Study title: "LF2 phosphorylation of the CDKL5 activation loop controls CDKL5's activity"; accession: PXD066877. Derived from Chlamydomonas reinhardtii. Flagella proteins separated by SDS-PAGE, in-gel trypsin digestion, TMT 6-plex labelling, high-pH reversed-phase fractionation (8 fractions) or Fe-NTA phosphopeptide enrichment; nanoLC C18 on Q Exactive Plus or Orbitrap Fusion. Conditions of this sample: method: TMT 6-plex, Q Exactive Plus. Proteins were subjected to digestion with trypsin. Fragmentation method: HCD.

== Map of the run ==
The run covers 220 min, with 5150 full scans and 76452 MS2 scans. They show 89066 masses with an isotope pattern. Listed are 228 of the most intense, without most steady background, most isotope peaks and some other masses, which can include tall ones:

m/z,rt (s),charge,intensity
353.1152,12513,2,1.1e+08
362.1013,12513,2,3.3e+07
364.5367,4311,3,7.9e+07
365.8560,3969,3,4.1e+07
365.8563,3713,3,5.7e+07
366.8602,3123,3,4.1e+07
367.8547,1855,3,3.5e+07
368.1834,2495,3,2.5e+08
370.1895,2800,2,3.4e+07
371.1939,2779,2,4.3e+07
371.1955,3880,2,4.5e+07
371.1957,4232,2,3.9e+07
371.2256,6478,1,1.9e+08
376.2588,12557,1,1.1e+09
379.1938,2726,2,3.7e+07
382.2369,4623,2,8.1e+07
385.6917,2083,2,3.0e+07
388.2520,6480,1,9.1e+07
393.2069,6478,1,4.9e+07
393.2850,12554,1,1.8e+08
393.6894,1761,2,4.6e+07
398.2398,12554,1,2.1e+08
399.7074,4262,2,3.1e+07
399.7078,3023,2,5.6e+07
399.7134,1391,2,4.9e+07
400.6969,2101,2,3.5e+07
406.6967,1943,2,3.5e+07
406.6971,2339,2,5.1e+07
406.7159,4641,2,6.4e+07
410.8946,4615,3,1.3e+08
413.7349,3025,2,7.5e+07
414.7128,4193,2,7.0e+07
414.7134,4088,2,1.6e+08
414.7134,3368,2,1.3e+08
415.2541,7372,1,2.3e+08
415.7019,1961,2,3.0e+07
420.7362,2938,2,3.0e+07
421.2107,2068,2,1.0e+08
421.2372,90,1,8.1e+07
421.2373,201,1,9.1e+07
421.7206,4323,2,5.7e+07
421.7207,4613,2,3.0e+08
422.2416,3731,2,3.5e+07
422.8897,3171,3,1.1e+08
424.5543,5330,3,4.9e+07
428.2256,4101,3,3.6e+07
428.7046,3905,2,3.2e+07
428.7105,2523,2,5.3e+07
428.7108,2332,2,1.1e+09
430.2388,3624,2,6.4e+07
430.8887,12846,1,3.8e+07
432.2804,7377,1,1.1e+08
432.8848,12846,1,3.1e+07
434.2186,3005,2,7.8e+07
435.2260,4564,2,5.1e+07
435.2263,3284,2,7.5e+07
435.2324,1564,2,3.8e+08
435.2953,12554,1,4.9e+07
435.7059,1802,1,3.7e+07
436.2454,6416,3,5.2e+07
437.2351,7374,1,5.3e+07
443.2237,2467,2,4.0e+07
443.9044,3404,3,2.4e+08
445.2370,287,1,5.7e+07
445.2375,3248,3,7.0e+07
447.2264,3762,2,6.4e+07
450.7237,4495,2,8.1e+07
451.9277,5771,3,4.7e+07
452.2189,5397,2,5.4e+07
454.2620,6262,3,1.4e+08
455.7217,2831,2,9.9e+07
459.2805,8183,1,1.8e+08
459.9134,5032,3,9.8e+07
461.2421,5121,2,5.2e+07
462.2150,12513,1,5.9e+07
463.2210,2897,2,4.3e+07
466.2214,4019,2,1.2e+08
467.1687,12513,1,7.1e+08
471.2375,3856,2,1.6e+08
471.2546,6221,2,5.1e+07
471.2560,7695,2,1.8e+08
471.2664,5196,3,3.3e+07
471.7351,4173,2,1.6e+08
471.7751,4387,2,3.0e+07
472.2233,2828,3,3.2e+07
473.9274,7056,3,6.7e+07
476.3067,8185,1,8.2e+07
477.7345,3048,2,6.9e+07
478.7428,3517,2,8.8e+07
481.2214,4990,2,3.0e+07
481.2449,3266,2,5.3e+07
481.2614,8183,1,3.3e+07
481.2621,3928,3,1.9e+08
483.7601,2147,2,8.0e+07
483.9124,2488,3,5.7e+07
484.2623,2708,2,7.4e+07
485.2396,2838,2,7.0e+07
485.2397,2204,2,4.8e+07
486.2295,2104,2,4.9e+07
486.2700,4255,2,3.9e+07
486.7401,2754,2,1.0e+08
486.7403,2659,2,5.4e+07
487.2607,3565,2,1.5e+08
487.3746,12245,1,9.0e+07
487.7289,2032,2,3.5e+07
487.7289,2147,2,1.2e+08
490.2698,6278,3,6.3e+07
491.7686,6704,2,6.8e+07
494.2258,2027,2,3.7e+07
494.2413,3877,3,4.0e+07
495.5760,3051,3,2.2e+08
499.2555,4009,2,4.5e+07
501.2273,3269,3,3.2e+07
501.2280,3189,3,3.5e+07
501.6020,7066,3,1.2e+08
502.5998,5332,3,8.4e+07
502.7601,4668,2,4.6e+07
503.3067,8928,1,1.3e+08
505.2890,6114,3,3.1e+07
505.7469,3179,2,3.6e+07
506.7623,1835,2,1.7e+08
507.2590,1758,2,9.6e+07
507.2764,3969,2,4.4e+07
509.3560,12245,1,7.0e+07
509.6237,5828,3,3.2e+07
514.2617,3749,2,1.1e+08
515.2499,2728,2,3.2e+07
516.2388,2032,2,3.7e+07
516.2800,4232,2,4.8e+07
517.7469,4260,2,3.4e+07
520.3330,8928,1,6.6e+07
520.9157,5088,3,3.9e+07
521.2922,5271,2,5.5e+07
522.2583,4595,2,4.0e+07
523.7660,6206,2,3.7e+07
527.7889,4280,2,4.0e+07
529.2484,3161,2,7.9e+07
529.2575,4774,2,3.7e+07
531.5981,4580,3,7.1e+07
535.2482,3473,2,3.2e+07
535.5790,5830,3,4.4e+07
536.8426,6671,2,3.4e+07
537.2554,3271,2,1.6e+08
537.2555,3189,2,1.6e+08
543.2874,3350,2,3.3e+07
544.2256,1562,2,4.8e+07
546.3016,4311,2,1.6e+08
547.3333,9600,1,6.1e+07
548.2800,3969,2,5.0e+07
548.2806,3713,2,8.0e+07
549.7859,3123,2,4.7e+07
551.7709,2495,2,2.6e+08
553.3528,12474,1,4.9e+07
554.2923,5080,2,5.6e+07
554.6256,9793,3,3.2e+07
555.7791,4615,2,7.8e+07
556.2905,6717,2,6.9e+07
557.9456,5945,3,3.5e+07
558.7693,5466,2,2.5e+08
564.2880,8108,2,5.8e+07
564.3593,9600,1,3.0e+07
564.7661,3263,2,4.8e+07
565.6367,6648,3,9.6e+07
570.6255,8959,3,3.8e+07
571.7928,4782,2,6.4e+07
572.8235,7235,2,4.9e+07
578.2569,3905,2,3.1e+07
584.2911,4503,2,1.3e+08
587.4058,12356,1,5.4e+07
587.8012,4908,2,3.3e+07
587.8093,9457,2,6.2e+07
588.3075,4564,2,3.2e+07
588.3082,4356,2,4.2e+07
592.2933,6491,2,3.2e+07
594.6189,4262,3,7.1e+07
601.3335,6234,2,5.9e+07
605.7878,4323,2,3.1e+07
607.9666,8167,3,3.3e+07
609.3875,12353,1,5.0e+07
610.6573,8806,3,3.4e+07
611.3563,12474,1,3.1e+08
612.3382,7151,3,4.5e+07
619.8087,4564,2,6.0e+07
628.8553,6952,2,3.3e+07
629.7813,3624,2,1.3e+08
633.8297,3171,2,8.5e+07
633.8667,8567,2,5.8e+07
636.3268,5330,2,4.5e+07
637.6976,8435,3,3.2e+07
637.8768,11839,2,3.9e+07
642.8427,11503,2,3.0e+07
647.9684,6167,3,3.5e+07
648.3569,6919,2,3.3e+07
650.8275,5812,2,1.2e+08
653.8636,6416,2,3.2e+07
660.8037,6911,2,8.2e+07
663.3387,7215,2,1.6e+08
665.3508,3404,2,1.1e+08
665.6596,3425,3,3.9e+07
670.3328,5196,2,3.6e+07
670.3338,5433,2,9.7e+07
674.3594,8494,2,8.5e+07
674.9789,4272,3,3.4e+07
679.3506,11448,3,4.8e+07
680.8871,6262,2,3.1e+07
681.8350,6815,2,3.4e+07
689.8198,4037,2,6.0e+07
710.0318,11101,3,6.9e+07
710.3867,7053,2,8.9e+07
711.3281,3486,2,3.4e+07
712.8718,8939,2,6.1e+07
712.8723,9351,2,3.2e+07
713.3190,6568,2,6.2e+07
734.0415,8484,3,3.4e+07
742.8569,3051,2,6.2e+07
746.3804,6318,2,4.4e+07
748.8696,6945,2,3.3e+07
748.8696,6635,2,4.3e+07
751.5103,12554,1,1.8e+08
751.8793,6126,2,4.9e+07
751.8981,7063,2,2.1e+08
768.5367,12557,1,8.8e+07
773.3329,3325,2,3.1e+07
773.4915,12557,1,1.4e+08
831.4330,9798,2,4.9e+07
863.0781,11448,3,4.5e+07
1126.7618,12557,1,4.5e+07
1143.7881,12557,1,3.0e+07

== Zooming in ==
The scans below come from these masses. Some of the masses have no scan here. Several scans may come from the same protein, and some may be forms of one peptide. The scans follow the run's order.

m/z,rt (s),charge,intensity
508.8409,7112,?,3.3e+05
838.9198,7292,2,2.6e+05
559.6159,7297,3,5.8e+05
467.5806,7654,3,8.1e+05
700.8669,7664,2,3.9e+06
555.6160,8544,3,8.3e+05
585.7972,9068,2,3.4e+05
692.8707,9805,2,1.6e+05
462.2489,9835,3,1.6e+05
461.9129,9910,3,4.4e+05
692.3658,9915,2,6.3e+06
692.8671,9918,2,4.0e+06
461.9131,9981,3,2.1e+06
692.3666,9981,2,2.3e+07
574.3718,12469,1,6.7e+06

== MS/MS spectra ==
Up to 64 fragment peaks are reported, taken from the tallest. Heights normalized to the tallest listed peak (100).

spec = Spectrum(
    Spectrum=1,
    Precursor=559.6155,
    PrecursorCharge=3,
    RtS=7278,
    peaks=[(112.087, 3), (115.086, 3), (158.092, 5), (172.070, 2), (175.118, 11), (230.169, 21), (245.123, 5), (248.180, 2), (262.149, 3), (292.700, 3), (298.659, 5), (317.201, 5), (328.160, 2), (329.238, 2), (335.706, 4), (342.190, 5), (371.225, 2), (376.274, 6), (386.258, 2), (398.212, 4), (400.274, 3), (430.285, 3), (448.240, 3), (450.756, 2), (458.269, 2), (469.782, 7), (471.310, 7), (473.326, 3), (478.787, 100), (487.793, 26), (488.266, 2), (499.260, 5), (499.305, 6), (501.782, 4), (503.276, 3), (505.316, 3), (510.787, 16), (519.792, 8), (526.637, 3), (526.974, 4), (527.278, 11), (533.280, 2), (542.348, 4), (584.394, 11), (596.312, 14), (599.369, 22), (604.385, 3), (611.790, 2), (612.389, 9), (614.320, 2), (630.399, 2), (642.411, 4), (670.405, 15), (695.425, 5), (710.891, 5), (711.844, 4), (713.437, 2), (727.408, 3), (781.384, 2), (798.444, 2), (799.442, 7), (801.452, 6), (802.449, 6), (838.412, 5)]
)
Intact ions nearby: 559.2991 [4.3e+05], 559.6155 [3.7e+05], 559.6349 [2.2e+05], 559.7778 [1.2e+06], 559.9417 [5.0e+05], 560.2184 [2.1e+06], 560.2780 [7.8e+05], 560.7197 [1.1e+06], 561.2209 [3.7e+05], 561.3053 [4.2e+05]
Proposed sequence: (+229.16)-GLAAGAAGGGAPT(+79.97)GPSR, probability 0.85 or (+229.16)-GLAAGAAGGGAPTGPS(+79.97)R, probability 0.15
The fragments leave the site open.
Protein: Uncharacterized protein (CHLRE_07g325751v5, A0A2K3DJH0)
Fragment ions for the first candidate: [(112.087, "immonium R-NH3"), (158.092, "y1-NH3"), (172.070, "internal GGG"), (175.118, "y1"), (230.169, "cleaved tag"), (245.123, "y2-NH3"), (262.149, "y2"), (298.659, "y6-H3PO4++"), (398.212, "y4-H2O"), (400.274, "b2"), (471.310, "b3"), (499.260, "y5-H3PO4"), (542.348, "b4"), (596.312, "y6-H3PO4"), (599.369, "b5"), (642.411, "a6"), (670.405, "b6"), (781.384, "y9-H3PO4"), (838.412, "y10-H3PO4")]

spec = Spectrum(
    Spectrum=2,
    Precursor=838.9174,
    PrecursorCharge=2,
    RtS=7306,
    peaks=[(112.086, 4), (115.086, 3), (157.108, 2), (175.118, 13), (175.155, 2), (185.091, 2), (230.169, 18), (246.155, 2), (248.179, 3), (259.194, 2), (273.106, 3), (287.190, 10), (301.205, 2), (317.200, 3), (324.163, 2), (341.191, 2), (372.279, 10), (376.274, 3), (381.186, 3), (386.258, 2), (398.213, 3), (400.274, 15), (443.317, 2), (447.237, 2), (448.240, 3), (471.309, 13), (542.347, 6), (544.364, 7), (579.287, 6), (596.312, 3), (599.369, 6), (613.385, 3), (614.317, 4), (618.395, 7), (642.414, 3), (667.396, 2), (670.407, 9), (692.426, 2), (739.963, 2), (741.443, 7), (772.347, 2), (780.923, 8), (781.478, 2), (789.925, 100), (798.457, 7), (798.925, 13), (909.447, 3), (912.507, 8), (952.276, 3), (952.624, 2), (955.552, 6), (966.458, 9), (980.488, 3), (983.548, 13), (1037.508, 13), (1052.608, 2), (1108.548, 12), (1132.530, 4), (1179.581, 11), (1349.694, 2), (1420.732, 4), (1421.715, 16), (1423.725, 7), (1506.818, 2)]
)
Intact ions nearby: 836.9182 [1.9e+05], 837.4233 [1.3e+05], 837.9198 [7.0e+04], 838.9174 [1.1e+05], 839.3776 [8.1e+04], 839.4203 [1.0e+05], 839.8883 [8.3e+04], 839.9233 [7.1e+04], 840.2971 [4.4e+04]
The same neutral mass as scan 1, in a different charge state and at about the same time. A modification may sit on another residue here, which would move the fragments between the two sites. The peaks in common include that scan's b2, b3, b4, b5, b6 and y1.
Proposed sequence: (+229.16)-GLAAGAAGGGAPTGPS(+79.97)R, probability 0.95
Protein: Uncharacterized protein (CHLRE_07g325751v5, A0A2K3DJH0)
Fragment ions: [(112.086, "immonium R-NH3"), (157.108, "y1-H2O"), (175.118, "y1"), (230.169, "cleaved tag"), (259.194, "a1"), (287.190, "b1"), (341.191, "y3-H3PO4"), (372.279, "a2"), (398.213, "y4-H3PO4"), (400.274, "b2"), (443.317, "a3"), (471.309, "b3"), (542.347, "b4"), (596.312, "y6-H3PO4"), (599.369, "b5"), (642.414, "a6"), (670.407, "b6"), (741.443, "b7"), (789.925, "precursor-H3PO4++"), (798.457, "b8"), (909.447, "y11-H3PO4"), (912.507, "b10"), (955.552, "a11"), (980.488, "y12-H3PO4"), (983.548, "b11"), (1037.508, "y13-H3PO4"), (1108.548, "y14-H3PO4"), (1179.581, "y15-H3PO4")]

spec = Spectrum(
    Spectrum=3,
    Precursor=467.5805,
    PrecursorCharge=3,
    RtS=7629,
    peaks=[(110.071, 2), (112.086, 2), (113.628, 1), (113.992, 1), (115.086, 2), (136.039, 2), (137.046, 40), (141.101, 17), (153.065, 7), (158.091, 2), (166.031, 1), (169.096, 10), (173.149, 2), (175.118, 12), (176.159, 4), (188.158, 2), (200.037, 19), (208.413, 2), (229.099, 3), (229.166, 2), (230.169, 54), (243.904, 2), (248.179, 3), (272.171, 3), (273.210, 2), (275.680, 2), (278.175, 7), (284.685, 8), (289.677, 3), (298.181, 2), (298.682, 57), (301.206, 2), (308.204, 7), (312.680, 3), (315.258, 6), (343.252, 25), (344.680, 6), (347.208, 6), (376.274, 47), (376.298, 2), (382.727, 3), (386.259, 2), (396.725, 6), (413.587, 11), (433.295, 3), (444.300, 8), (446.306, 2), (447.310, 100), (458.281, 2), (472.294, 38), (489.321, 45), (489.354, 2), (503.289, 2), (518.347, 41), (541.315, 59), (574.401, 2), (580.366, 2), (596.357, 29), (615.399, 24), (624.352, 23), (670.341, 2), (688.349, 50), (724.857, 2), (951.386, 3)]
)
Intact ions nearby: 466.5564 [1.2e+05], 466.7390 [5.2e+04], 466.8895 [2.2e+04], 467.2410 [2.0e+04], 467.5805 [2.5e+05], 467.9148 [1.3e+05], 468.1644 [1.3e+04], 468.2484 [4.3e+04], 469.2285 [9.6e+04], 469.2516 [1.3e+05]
Proposed sequence: (+229.16)-LES(+79.97)M(+15.99)PAAK(+229.16), probability 0.99
Protein: Uncharacterized protein (CHLRE_07g325751v5, A0A2K3DJH0)
Fragment ions: [(141.101, "internal PA-CO"), (169.096, "internal PA"), (230.169, "cleaved tag"), (308.204, "y4++"), (315.258, "a1"), (343.252, "b1"), (376.274, "y1"), (444.300, "a2"), (447.310, "y2"), (472.294, "b2"), (518.347, "y3"), (541.315, "b3-H3PO4"), (615.399, "y4"), (688.349, "b4-H3PO4")]

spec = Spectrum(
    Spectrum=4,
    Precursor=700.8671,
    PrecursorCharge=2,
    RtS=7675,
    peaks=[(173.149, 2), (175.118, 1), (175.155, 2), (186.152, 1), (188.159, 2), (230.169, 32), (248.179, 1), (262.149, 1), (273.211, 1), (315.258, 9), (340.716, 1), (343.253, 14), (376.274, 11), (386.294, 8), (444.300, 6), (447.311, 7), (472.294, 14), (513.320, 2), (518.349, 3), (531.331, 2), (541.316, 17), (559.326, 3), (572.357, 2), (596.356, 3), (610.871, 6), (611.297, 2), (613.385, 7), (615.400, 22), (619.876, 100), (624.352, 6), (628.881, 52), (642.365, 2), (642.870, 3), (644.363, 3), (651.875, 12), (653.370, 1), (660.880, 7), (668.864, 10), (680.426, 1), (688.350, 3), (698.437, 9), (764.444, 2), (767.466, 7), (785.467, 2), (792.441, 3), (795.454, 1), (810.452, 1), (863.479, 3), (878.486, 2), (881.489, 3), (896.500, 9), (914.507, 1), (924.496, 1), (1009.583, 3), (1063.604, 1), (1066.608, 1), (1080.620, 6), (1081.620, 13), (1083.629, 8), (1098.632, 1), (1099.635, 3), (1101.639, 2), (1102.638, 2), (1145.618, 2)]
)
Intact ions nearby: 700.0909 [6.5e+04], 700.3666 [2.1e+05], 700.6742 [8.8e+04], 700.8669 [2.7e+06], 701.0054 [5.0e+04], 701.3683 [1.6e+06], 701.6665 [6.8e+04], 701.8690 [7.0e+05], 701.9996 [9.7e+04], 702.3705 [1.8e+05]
Same neutral mass as scan 3, in a different charge state. The peaks in common include that scan's b1, b2, y1, y2, y3 and y4.
Proposed sequence: (+229.16)-LES(+79.97)M(+15.99)PAAK(+229.16), probability 0.99
Protein: Uncharacterized protein (CHLRE_07g325751v5, A0A2K3DJH0)
Fragment ions: [(230.169, "cleaved tag"), (315.258, "a1"), (343.253, "b1"), (376.274, "y1"), (444.300, "a2"), (447.311, "y2"), (472.294, "b2"), (518.349, "y3"), (541.316, "b3-H3PO4"), (611.297, "a3"), (615.400, "y4"), (651.875, "precursor-H3PO4++"), (668.864, "precursor-CH4SO++"), (688.350, "b4-H3PO4"), (698.437, "y5-CH4SO")]

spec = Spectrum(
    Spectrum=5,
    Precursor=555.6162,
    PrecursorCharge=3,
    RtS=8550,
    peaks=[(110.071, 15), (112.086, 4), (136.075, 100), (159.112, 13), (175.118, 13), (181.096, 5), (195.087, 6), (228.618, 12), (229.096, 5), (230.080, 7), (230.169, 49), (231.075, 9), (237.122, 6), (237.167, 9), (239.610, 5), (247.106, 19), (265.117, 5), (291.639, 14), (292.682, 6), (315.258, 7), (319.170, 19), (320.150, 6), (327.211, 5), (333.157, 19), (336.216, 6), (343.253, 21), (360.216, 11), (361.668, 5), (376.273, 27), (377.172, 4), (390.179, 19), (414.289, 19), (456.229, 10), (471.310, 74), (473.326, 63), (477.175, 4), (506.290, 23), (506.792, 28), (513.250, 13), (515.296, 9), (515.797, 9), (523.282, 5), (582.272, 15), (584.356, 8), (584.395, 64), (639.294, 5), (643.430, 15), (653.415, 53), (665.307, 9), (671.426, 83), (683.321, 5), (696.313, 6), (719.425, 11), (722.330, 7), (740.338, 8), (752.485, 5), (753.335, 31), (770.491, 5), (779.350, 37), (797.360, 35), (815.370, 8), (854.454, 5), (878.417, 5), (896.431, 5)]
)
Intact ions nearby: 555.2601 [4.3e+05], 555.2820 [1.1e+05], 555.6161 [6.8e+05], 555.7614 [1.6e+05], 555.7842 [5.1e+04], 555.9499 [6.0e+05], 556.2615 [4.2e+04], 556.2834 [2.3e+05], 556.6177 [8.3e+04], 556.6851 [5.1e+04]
Proposed sequence: (+229.16)-LAGLSVGGTS(+79.97)GHGSR, probability 0.98
Protein: Uncharacterized protein (CHLRE_07g325751v5, A0A2K3DJH0)
Fragment ions: [(110.071, "immonium H"), (112.086, "immonium R-NH3"), (175.118, "y1"), (195.087, "internal GH"), (228.618, "y4++"), (230.169, "cleaved tag"), (291.639, "y6-H3PO4++"), (315.258, "a1"), (319.170, "y3"), (343.253, "b1"), (414.289, "b2"), (456.229, "y4"), (471.310, "b3"), (513.250, "y5"), (582.272, "y6-H3PO4"), (584.395, "b4"), (643.430, "a5"), (653.415, "b5-H2O"), (671.426, "b5"), (683.321, "y7-H3PO4"), (740.338, "y8-H3PO4"), (752.485, "b6-H2O"), (770.491, "b6"), (797.360, "y9-H3PO4"), (896.431, "y10-H3PO4")]

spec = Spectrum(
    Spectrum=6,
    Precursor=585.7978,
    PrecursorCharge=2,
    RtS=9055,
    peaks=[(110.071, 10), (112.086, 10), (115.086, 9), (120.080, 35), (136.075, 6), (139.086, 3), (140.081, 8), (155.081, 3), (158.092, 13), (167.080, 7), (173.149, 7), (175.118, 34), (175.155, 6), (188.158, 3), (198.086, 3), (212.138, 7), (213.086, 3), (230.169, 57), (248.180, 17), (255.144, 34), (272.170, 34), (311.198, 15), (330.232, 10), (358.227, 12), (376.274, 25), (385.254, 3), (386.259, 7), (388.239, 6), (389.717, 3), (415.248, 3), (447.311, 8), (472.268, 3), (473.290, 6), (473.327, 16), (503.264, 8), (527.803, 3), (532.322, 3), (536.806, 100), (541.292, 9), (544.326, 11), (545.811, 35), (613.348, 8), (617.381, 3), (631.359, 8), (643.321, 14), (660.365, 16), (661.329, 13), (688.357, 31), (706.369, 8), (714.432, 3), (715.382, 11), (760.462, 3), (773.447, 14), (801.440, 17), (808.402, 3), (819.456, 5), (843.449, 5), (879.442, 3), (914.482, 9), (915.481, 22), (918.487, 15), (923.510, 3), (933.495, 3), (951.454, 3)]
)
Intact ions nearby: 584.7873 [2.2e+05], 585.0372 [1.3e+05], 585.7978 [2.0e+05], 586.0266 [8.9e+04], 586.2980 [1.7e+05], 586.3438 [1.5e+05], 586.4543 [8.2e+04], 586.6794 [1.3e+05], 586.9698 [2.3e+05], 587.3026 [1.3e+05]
Proposed sequence: (+229.16)-QGGS(+79.97)FLPR, probability 0.99
Protein: Uncharacterized protein (CHLRE_07g325751v5, A0A2K3DJH0)
Fragment ions: [(112.086, "immonium R-NH3"), (120.080, "immonium F"), (158.092, "y1-NH3"), (175.118, "y1"), (230.169, "cleaved tag"), (255.144, "y2-NH3"), (272.170, "y2"), (330.232, "a1"), (358.227, "b1"), (385.254, "y3"), (415.248, "b2"), (472.268, "b3"), (532.322, "y4"), (536.806, "precursor-H3PO4++"), (541.292, "b4-H3PO4"), (688.357, "b5-H3PO4"), (715.382, "y7-H3PO4"), (801.440, "b6-H3PO4")]

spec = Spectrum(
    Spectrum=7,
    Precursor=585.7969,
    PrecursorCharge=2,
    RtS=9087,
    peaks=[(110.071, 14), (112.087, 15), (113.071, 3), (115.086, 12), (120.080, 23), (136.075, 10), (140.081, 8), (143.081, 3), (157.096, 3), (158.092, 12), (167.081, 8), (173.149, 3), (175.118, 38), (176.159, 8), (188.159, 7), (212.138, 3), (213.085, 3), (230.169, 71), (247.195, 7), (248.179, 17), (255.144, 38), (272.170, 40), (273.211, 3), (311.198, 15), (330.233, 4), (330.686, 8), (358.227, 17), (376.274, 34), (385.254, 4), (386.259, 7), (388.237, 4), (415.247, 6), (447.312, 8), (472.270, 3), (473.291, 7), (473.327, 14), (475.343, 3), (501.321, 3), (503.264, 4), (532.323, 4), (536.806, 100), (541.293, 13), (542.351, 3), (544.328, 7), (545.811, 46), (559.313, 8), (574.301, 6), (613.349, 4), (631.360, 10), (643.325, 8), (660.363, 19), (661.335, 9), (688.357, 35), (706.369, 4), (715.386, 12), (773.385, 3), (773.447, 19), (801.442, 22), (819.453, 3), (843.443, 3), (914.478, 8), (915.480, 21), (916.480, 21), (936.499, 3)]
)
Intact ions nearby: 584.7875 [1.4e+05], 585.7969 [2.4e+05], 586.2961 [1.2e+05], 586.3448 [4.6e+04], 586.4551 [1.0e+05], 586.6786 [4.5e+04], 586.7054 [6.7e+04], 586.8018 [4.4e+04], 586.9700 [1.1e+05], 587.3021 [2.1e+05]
The same precursor as scan 6. Recurring here: scan 6's b1, b2, b3, y1, y2, y3 and y4.
Proposed sequence: (+229.16)-QGGS(+79.97)FLPR, probability 0.99
Protein: Uncharacterized protein (CHLRE_07g325751v5, A0A2K3DJH0)
Fragment ions: [(112.087, "immonium R-NH3"), (120.080, "immonium F"), (158.092, "y1-NH3"), (175.118, "y1"), (230.169, "cleaved tag"), (255.144, "y2-NH3"), (272.170, "y2"), (330.233, "a1"), (358.227, "b1"), (385.254, "y3"), (415.247, "b2"), (472.270, "b3"), (532.323, "y4"), (536.806, "precursor-H3PO4++"), (541.293, "b4-H3PO4"), (688.357, "b5-H3PO4"), (715.386, "y7-H3PO4"), (801.442, "b6-H3PO4")]

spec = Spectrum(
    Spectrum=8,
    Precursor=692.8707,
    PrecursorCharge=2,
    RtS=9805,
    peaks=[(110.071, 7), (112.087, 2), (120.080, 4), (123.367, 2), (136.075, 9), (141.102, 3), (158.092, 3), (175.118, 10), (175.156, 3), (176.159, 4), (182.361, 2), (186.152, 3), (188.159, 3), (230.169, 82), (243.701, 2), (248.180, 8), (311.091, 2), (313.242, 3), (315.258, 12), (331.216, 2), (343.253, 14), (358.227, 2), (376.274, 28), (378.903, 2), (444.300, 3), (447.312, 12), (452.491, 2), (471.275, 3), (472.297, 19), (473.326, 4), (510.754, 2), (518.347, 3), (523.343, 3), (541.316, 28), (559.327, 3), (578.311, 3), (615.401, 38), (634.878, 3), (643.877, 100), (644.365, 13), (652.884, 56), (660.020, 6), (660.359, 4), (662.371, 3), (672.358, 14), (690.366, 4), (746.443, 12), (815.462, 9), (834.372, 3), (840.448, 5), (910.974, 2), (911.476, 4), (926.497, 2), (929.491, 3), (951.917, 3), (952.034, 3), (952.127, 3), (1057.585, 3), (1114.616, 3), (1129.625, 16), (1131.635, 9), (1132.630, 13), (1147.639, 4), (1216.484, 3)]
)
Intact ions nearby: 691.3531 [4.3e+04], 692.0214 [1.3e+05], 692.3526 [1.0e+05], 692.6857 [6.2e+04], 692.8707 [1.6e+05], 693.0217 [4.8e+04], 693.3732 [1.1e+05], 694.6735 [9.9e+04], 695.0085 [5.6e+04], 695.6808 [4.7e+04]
Relative to scan 4, this peptide measures about 15.99 Da lighter. Shared peaks include scan 4's b1, b2, y1, y2, y3 and y4.
Proposed sequence: (+229.16)-LES(+79.97)MPAAK(+229.16), probability 0.99
Protein: Uncharacterized protein (CHLRE_07g325751v5, A0A2K3DJH0)
Fragment ions: [(230.169, "cleaved tag"), (315.258, "a1"), (343.253, "b1"), (376.274, "y1"), (444.300, "a2"), (447.312, "y2"), (472.297, "b2"), (518.347, "y3"), (541.316, "b3-H3PO4"), (615.401, "y4"), (643.877, "precursor-H3PO4++"), (672.358, "b4-H3PO4"), (746.443, "y5"), (815.462, "y6-H3PO4"), (840.448, "b6-H3PO4"), (911.476, "b7-H3PO4")]

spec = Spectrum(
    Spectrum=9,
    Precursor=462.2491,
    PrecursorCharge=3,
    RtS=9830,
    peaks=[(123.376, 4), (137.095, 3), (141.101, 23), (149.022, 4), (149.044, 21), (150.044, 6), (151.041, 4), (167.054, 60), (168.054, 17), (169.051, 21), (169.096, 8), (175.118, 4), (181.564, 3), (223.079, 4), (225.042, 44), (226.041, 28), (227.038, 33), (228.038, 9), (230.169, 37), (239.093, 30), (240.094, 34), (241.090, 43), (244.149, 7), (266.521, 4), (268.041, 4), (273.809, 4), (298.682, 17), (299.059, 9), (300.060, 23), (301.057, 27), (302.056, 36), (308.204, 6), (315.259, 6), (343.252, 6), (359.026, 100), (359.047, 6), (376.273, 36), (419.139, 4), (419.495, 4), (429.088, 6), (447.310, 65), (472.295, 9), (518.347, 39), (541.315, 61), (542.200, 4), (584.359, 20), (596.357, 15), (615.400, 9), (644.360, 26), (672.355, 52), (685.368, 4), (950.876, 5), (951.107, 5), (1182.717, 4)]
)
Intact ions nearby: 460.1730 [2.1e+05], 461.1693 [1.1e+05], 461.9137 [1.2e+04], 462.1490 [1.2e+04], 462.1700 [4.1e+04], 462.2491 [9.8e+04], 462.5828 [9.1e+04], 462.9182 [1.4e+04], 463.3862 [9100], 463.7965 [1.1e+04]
The same neutral mass as scan 8, in a different charge state and at about the same time. The peaks in common include scan 8's b1, b2, y1, y2, y3 and y4.
Proposed sequence: (+229.16)-LES(+79.97)MPAAK(+229.16), probability 0.99
Protein: Uncharacterized protein (CHLRE_07g325751v5, A0A2K3DJH0)
Fragment ions: [(230.169, "cleaved tag"), (308.204, "y4++"), (315.259, "a1"), (343.252, "b1"), (376.273, "y1"), (447.310, "y2"), (472.295, "b2"), (518.347, "y3"), (541.315, "b3-H3PO4"), (615.400, "y4"), (672.355, "b4-H3PO4")]

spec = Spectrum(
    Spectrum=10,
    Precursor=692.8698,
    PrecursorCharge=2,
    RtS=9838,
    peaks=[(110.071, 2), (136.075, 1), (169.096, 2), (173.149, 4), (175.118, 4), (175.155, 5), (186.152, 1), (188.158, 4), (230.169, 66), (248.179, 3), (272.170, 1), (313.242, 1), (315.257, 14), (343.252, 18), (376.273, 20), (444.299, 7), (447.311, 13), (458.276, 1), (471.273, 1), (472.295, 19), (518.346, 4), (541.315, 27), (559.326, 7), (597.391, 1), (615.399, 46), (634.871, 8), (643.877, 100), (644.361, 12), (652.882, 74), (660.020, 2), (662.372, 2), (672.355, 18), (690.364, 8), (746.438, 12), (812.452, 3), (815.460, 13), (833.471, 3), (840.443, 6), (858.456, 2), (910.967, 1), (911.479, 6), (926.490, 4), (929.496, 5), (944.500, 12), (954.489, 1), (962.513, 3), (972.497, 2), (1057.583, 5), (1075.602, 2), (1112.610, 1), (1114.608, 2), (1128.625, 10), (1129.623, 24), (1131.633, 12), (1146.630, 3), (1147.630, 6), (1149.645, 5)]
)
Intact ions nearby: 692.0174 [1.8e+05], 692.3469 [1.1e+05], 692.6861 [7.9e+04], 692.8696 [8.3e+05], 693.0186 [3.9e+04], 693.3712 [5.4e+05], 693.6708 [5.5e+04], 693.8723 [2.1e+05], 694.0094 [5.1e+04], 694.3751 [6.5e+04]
The same neutral mass as scan 9, in a different charge state and at about the same time. Recurring here: scan 9's b1, b2, y1, y2, y3 and y4.
Proposed sequence: (+229.16)-LES(+79.97)MPAAK(+229.16), probability 0.99
Protein: Uncharacterized protein (CHLRE_07g325751v5, A0A2K3DJH0)
Fragment ions: [(169.096, "internal PA"), (230.169, "cleaved tag"), (315.257, "a1"), (343.252, "b1"), (376.273, "y1"), (444.299, "a2"), (447.311, "y2"), (472.295, "b2"), (518.346, "y3"), (541.315, "b3-H3PO4"), (597.391, "y4-H2O"), (615.399, "y4"), (643.877, "precursor-H3PO4++"), (672.355, "b4-H3PO4"), (746.438, "y5"), (815.460, "y6-H3PO4"), (840.443, "b6-H3PO4"), (911.479, "b7-H3PO4"), (944.500, "y7-H3PO4")]

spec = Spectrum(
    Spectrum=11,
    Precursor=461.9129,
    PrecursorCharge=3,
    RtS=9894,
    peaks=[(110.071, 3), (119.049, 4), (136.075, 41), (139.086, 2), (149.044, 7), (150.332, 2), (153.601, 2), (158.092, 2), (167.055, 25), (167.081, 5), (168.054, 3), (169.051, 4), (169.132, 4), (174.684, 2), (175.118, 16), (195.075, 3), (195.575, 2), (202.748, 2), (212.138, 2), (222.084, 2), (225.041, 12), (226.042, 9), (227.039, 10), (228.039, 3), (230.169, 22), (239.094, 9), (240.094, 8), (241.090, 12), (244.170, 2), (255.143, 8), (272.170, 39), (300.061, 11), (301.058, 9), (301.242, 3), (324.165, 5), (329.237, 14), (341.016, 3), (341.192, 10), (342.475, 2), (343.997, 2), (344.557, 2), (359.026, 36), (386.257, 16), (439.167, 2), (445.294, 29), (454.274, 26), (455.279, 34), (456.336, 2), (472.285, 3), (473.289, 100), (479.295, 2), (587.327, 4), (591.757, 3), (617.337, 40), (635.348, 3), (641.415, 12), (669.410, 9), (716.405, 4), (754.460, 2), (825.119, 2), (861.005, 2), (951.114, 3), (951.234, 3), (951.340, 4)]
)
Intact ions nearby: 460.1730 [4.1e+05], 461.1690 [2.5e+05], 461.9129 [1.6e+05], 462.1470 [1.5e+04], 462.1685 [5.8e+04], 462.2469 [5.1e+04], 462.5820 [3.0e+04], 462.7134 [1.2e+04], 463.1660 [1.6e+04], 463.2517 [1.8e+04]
Proposed sequence: (+229.16)-VGSPVYLS(+79.97)PR, probability 0.99
Protein: Uncharacterized protein (CHLRE_07g325751v5, A0A2K3DJH0)
Fragment ions: [(136.075, "immonium Y"), (158.092, "y1-NH3"), (175.118, "y1"), (230.169, "cleaved tag"), (255.143, "y2-NH3"), (272.170, "y2"), (301.242, "a1"), (329.237, "b1"), (341.192, "y3-H3PO4"), (386.257, "b2"), (439.167, "y3"), (445.294, "a3"), (454.274, "y4-H3PO4"), (455.279, "b3-H2O"), (473.289, "b3"), (617.337, "y5-H3PO4"), (641.415, "a5"), (669.410, "b5"), (716.405, "y6-H3PO4")]

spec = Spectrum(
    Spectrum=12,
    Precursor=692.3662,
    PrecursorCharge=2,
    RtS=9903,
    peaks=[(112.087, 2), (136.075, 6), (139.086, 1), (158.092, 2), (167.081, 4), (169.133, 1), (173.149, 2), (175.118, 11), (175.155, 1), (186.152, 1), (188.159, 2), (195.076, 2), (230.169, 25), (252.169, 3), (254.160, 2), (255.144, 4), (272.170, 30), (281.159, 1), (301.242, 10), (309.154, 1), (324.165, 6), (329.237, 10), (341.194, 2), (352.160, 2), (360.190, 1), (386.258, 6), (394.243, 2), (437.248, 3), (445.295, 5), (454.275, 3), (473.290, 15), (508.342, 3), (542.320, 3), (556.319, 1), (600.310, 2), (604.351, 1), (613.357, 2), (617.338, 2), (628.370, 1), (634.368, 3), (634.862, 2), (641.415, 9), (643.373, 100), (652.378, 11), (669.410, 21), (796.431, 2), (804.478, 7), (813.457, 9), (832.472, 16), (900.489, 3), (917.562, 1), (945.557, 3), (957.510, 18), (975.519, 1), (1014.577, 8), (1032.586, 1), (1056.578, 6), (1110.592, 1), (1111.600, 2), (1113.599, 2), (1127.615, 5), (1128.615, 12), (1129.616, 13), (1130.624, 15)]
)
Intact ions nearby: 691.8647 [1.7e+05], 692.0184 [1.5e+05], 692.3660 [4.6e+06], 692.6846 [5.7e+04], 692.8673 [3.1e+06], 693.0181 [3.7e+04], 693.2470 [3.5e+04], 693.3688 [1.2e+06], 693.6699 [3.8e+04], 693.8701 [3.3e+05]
Same neutral mass as scan 11, at another charge and at about the same time. The peaks in common include that scan's b1, b2, b3, b5, y1 and y2.
Proposed sequence: (+229.16)-VGSPVYLS(+79.97)PR, probability 0.99
Protein: Uncharacterized protein (CHLRE_07g325751v5, A0A2K3DJH0)
Fragment ions: [(112.087, "immonium R-NH3"), (136.075, "immonium Y"), (158.092, "y1-NH3"), (175.118, "y1"), (230.169, "cleaved tag"), (254.160, "y2-H2O"), (255.144, "y2-NH3"), (272.170, "y2"), (301.242, "a1"), (329.237, "b1"), (341.194, "y3-H3PO4"), (360.190, "internal PVY"), (386.258, "b2"), (445.295, "a3"), (454.275, "y4-H3PO4"), (473.290, "b3"), (617.338, "y5-H3PO4"), (641.415, "a5"), (643.373, "precursor-H3PO4++"), (669.410, "b5"), (804.478, "a6"), (813.457, "y7-H3PO4"), (832.472, "b6"), (900.489, "y8-H3PO4"), (917.562, "a7"), (945.557, "b7"), (957.510, "y9-H3PO4"), (1014.577, "b8-H3PO4")]

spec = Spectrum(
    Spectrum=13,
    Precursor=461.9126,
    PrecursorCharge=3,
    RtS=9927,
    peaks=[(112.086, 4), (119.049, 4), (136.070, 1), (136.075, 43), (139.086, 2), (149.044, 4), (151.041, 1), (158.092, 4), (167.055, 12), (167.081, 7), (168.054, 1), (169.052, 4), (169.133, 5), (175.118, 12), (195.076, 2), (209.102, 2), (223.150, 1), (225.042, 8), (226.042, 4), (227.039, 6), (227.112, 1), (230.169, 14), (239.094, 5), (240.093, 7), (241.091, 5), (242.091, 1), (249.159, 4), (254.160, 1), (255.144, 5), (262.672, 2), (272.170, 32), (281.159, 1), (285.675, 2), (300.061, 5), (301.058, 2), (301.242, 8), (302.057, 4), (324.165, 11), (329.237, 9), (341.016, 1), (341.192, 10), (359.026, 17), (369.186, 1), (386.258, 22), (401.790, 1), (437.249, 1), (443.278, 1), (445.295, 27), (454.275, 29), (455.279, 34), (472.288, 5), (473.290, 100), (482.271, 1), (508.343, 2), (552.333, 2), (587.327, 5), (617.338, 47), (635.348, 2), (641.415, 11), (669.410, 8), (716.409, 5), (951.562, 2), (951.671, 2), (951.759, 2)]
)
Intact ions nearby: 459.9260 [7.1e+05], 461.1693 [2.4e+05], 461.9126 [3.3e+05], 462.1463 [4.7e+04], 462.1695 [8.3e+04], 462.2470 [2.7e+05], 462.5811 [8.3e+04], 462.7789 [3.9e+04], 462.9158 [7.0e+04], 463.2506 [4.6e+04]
The same precursor as scan 11. Shared peaks include that scan's b1, b2, b3, b5, y1 and y2.
Proposed sequence: (+229.16)-VGSPVYLS(+79.97)PR, probability 0.99
Protein: Uncharacterized protein (CHLRE_07g325751v5, A0A2K3DJH0)
Fragment ions: [(112.086, "immonium R-NH3"), (136.075, "immonium Y"), (158.092, "y1-NH3"), (175.118, "y1"), (230.169, "cleaved tag"), (254.160, "y2-H2O"), (255.144, "y2-NH3"), (272.170, "y2"), (301.242, "a1"), (329.237, "b1"), (341.192, "y3-H3PO4"), (386.258, "b2"), (445.295, "a3"), (454.275, "y4-H3PO4"), (455.279, "b3-H2O"), (473.290, "b3"), (552.333, "b4-H2O"), (617.338, "y5-H3PO4"), (641.415, "a5"), (669.410, "b5"), (716.409, "y6-H3PO4")]

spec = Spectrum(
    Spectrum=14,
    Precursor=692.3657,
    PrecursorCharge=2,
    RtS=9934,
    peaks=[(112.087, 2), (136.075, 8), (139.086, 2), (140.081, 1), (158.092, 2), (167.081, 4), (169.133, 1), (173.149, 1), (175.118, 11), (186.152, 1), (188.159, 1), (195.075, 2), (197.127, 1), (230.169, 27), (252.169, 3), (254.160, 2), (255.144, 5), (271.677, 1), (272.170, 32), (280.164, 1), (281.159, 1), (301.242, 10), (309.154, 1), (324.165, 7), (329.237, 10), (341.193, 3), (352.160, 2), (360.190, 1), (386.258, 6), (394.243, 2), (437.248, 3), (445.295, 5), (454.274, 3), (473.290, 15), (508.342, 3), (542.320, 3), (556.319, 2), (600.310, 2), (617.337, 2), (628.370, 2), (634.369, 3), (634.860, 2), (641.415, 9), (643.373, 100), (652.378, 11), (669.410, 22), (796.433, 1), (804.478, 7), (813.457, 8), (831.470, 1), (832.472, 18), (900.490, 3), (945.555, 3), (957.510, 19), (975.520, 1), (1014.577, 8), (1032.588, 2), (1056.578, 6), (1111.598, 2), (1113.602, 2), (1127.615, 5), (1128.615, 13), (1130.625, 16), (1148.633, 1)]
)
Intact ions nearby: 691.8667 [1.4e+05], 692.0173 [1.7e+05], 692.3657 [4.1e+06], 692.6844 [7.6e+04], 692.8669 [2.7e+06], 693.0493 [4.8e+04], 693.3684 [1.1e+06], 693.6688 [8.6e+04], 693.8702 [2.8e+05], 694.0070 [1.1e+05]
Same neutral mass as scan 11, in a different charge state. Shared peaks include that scan's b1, b2, b3, b5, y1 and y2.
Proposed sequence: (+229.16)-VGSPVYLS(+79.97)PR, probability 0.99
Protein: Uncharacterized protein (CHLRE_07g325751v5, A0A2K3DJH0)
Fragment ions: [(112.087, "immonium R-NH3"), (136.075, "immonium Y"), (158.092, "y1-NH3"), (169.133, "internal PV-CO"), (175.118, "y1"), (197.127, "internal PV"), (230.169, "cleaved tag"), (254.160, "y2-H2O"), (255.144, "y2-NH3"), (272.170, "y2"), (301.242, "a1"), (329.237, "b1"), (341.193, "y3-H3PO4"), (360.190, "internal PVY"), (386.258, "b2"), (445.295, "a3"), (454.274, "y4-H3PO4"), (473.290, "b3"), (617.337, "y5-H3PO4"), (641.415, "a5"), (643.373, "precursor-H3PO4++"), (669.410, "b5"), (804.478, "a6"), (813.457, "y7-H3PO4"), (832.472, "b6"), (900.490, "y8-H3PO4"), (945.555, "b7"), (957.510, "y9-H3PO4"), (1014.577, "b8-H3PO4")]

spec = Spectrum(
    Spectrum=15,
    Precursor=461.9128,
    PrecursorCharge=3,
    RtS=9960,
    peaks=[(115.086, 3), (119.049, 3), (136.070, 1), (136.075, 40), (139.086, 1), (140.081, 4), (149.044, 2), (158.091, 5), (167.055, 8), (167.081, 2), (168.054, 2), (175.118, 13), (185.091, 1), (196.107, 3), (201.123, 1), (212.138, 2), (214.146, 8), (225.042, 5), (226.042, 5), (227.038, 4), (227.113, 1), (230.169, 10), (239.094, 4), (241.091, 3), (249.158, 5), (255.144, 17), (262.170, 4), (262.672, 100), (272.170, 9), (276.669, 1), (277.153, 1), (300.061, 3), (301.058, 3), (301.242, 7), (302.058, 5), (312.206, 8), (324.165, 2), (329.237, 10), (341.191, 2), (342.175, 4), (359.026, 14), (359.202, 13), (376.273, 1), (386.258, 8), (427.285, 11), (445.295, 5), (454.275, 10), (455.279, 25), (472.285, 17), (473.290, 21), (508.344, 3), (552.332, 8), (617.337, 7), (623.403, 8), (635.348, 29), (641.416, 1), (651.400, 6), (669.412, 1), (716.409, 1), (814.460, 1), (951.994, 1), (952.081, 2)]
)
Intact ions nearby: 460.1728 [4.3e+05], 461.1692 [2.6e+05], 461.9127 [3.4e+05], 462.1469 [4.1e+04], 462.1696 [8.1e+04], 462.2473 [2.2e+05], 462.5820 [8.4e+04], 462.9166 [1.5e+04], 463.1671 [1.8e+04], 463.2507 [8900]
The same neutral mass as scan 14, in a different charge state and at about the same time. A modification may sit on another residue here, which would move the fragments between the two sites. Shared peaks include that scan's b1, b2, y1 and y2.
Proposed sequence: (+229.16)-VGS(+79.97)PVYLSPR, probability 0.99
Protein: Uncharacterized protein (CHLRE_07g325751v5, A0A2K3DJH0)
Fragment ions: [(136.075, "immonium Y"), (158.091, "y1-NH3"), (167.081, "internal SP-H2O"), (175.118, "y1"), (185.091, "internal SP"), (201.123, "internal LS"), (230.169, "cleaved tag"), (249.158, "internal YL-CO"), (255.144, "y2-NH3"), (272.170, "y2"), (277.153, "internal YL"), (301.242, "a1"), (329.237, "b1"), (341.191, "y3-H2O"), (342.175, "y3-NH3"), (359.202, "y3"), (386.258, "b2"), (454.275, "y4-H2O"), (455.279, "b3-H3PO4"), (472.285, "y4"), (552.332, "b4-H3PO4"), (617.337, "y5-H2O"), (635.348, "y5"), (651.400, "b5-H3PO4"), (716.409, "y6-H2O"), (814.460, "b6-H3PO4")]

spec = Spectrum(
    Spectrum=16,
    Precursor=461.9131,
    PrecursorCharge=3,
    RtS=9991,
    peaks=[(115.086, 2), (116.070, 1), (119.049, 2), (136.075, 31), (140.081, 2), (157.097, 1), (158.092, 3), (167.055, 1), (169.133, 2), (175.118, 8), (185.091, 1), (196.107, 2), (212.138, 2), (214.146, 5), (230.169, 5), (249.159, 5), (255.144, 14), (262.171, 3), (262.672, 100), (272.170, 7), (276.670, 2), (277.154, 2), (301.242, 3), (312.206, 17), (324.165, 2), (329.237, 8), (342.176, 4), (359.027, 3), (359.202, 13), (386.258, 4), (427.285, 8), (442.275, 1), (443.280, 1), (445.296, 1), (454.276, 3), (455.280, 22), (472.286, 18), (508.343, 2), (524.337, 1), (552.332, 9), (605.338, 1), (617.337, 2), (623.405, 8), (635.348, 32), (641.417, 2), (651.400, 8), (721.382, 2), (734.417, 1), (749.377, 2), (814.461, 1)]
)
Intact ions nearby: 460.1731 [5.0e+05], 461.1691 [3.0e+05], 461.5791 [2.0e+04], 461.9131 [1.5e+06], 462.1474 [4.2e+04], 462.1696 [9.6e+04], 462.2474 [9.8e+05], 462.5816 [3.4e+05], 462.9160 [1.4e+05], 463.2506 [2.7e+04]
The same neutral mass as scan 12, in a different charge state. A modification may sit on another residue here, which would move the fragments between the two sites. The peaks in common include that scan's b1, b2, y1 and y2.
Proposed sequence: (+229.16)-VGS(+79.97)PVYLSPR, probability 0.99
Protein: Uncharacterized protein (CHLRE_07g325751v5, A0A2K3DJH0)
Fragment ions: [(136.075, "immonium Y"), (157.097, "internal SP-CO"), (158.092, "y1-NH3"), (175.118, "y1"), (185.091, "internal SP"), (230.169, "cleaved tag"), (249.159, "internal YL-CO"), (255.144, "y2-NH3"), (272.170, "y2"), (277.154, "internal YL"), (301.242, "a1"), (329.237, "b1"), (342.176, "y3-NH3"), (359.202, "y3"), (386.258, "b2"), (454.276, "y4-H2O"), (455.280, "b3-H3PO4"), (472.286, "y4"), (552.332, "b4-H3PO4"), (617.337, "y5-H2O"), (635.348, "y5"), (651.400, "b5-H3PO4"), (721.382, "a5"), (734.417, "y6"), (749.377, "b5"), (814.461, "b6-H3PO4")]

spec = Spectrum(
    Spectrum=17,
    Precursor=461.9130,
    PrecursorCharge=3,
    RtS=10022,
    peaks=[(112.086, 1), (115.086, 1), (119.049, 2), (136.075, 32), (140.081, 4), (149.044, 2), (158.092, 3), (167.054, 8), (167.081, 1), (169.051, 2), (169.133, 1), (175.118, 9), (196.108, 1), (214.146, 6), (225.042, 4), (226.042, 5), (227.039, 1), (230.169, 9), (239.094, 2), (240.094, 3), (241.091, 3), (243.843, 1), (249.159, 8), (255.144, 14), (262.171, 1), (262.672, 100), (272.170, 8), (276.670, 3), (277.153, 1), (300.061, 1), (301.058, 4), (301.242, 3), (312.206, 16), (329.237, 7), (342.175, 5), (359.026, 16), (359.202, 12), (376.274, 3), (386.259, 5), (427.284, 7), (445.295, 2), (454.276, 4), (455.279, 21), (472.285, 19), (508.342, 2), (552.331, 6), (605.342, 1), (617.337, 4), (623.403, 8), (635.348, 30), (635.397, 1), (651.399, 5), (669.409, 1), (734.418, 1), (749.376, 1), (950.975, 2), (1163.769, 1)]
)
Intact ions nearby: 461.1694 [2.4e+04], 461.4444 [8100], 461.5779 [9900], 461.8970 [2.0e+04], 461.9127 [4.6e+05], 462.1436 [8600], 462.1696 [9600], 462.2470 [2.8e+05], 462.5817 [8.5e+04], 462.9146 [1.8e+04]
The same precursor as scan 11, but 2 min later. A modification may sit on another residue here, which would move the fragments between the two sites. Recurring here: scan 11's b1, b2, y1 and y2.
Proposed sequence: (+229.16)-VGS(+79.97)PVYLSPR, probability 0.99
Protein: Uncharacterized protein (CHLRE_07g325751v5, A0A2K3DJH0)
Fragment ions: [(112.086, "immonium R-NH3"), (136.075, "immonium Y"), (158.092, "y1-NH3"), (175.118, "y1"), (230.169, "cleaved tag"), (249.159, "internal YL-CO"), (255.144, "y2-NH3"), (272.170, "y2"), (277.153, "internal YL"), (301.242, "a1"), (329.237, "b1"), (342.175, "y3-NH3"), (359.202, "y3"), (386.259, "b2"), (454.276, "y4-H2O"), (455.279, "b3-H3PO4"), (472.285, "y4"), (552.331, "b4-H3PO4"), (617.337, "y5-H2O"), (635.348, "y5"), (651.399, "b5-H3PO4"), (734.418, "y6"), (749.376, "b5")]

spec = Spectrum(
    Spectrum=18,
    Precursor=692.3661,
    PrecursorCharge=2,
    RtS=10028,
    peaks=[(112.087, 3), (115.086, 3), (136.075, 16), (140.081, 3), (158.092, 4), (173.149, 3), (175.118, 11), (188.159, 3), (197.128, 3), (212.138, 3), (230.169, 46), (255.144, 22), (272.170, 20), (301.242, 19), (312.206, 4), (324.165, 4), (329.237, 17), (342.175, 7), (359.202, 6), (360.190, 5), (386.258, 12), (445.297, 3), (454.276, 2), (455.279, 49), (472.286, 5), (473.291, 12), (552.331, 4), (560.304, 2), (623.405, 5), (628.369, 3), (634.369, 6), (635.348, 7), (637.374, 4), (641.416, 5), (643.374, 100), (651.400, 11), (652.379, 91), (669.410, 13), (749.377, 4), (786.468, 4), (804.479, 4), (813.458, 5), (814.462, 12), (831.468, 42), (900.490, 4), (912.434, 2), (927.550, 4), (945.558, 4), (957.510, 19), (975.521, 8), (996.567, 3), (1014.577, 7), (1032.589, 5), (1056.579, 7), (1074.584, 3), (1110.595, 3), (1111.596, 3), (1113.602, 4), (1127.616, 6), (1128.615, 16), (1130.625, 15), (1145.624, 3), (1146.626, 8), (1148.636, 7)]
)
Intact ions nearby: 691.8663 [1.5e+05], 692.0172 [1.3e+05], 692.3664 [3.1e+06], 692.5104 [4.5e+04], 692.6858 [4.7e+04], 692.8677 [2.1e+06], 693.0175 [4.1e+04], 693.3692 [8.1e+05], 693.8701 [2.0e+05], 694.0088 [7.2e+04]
The same neutral mass as scan 16, in a different charge state. Recurring here: that scan's b1, b2, b5, y1, y2, y3, y4 and y5.
Proposed sequence: (+229.16)-VGS(+79.97)PVYLSPR, probability 0.99
Protein: Uncharacterized protein (CHLRE_07g325751v5, A0A2K3DJH0)
Fragment ions: [(112.087, "immonium R-NH3"), (136.075, "immonium Y"), (158.092, "y1-NH3"), (175.118, "y1"), (197.128, "internal PV"), (230.169, "cleaved tag"), (255.144, "y2-NH3"), (272.170, "y2"), (301.242, "a1"), (329.237, "b1"), (342.175, "y3-NH3"), (359.202, "y3"), (360.190, "internal PVY"), (386.258, "b2"), (454.276, "y4-H2O"), (455.279, "b3-H3PO4"), (472.286, "y4"), (552.331, "b4-H3PO4"), (560.304, "internal PVYLS"), (635.348, "y5"), (643.374, "precursor-H3PO4++"), (651.400, "b5-H3PO4"), (749.377, "b5"), (813.458, "y7-H2O"), (814.462, "b6-H3PO4"), (831.468, "y7"), (900.490, "y8-H3PO4"), (912.434, "b6"), (927.550, "b7-H3PO4"), (957.510, "y9-H3PO4"), (1014.577, "b8-H3PO4")]

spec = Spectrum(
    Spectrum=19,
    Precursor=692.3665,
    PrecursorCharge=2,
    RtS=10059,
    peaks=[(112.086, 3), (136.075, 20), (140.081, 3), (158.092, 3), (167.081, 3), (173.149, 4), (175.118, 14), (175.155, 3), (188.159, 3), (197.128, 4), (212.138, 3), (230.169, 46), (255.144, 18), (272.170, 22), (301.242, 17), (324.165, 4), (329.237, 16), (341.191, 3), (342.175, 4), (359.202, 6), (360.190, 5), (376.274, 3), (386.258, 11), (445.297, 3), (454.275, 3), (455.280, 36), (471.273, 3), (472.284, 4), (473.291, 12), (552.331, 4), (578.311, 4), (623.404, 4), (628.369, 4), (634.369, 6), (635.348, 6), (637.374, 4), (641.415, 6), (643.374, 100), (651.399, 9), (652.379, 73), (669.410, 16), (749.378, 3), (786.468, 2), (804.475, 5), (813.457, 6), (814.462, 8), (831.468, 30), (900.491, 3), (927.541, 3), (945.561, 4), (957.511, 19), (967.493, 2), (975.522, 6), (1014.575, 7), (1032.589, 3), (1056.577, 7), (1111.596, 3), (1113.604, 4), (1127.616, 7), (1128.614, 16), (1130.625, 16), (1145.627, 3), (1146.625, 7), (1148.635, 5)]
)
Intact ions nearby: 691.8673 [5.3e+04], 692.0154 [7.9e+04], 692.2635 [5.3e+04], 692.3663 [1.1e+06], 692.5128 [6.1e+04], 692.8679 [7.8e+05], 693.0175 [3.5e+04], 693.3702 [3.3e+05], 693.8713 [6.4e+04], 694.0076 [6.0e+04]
Same precursor as scan 12, but 3 min later. A modification may sit on another residue here, which would move the fragments between the two sites. Shared peaks include that scan's b1, b2, y1 and y2.
Proposed sequence: (+229.16)-VGS(+79.97)PVYLSPR, probability 0.99
Protein: Uncharacterized protein (CHLRE_07g325751v5, A0A2K3DJH0)
Fragment ions: [(112.086, "immonium R-NH3"), (136.075, "immonium Y"), (158.092, "y1-NH3"), (175.118, "y1"), (197.128, "internal PV"), (230.169, "cleaved tag"), (255.144, "y2-NH3"), (272.170, "y2"), (301.242, "a1"), (329.237, "b1"), (341.191, "y3-H2O"), (342.175, "y3-NH3"), (359.202, "y3"), (360.190, "internal PVY"), (386.258, "b2"), (454.275, "y4-H2O"), (455.280, "b3-H3PO4"), (472.284, "y4"), (552.331, "b4-H3PO4"), (635.348, "y5"), (643.374, "precursor-H3PO4++"), (651.399, "b5-H3PO4"), (749.378, "b5"), (813.457, "y7-H2O"), (814.462, "b6-H3PO4"), (831.468, "y7"), (900.491, "y8-H3PO4"), (927.541, "b7-H3PO4"), (957.511, "y9-H3PO4"), (1014.575, "b8-H3PO4")]

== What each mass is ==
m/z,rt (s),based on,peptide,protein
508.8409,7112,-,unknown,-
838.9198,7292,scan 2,(+229.16)-GLAAGAAGGGAPTGPS(+79.97)R,Uncharacterized protein (A0A2K3DJH0)
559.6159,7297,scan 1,(+229.16)-GLAAGAAGGGAPT(+79.97)GPSR (site uncertain),Uncharacterized protein (A0A2K3DJH0)
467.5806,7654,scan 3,(+229.16)-LES(+79.97)M(+15.99)PAAK(+229.16),Uncharacterized protein (A0A2K3DJH0)
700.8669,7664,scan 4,(+229.16)-LES(+79.97)M(+15.99)PAAK(+229.16),Uncharacterized protein (A0A2K3DJH0)
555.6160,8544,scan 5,(+229.16)-LAGLSVGGTS(+79.97)GHGSR,Uncharacterized protein (A0A2K3DJH0)
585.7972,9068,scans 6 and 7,(+229.16)-QGGS(+79.97)FLPR,Uncharacterized protein (A0A2K3DJH0)
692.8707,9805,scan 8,(+229.16)-LES(+79.97)MPAAK(+229.16),Uncharacterized protein (A0A2K3DJH0)
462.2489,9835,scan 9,(+229.16)-LES(+79.97)MPAAK(+229.16),Uncharacterized protein (A0A2K3DJH0)
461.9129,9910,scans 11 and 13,(+229.16)-VGSPVYLS(+79.97)PR,Uncharacterized protein (A0A2K3DJH0)
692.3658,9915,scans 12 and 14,(+229.16)-VGSPVYLS(+79.97)PR,Uncharacterized protein (A0A2K3DJH0)
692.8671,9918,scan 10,(+229.16)-LES(+79.97)MPAAK(+229.16),Uncharacterized protein (A0A2K3DJH0)
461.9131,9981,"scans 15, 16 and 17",(+229.16)-VGS(+79.97)PVYLSPR,Uncharacterized protein (A0A2K3DJH0)
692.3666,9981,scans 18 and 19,(+229.16)-VGS(+79.97)PVYLSPR,Uncharacterized protein (A0A2K3DJH0)
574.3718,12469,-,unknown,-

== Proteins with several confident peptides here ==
- Scans 1, 2, 3, 4, 5, 6, 7, 8, 9, 10, 11, 12, 13, 14, 15, 16, 17, 18 and 19: 5 peptides of Uncharacterized protein (CHLRE_07g325751v5, A0A2K3DJH0). These scans cover residues 285-311, 640-655 and 677-691 of its 754 residues.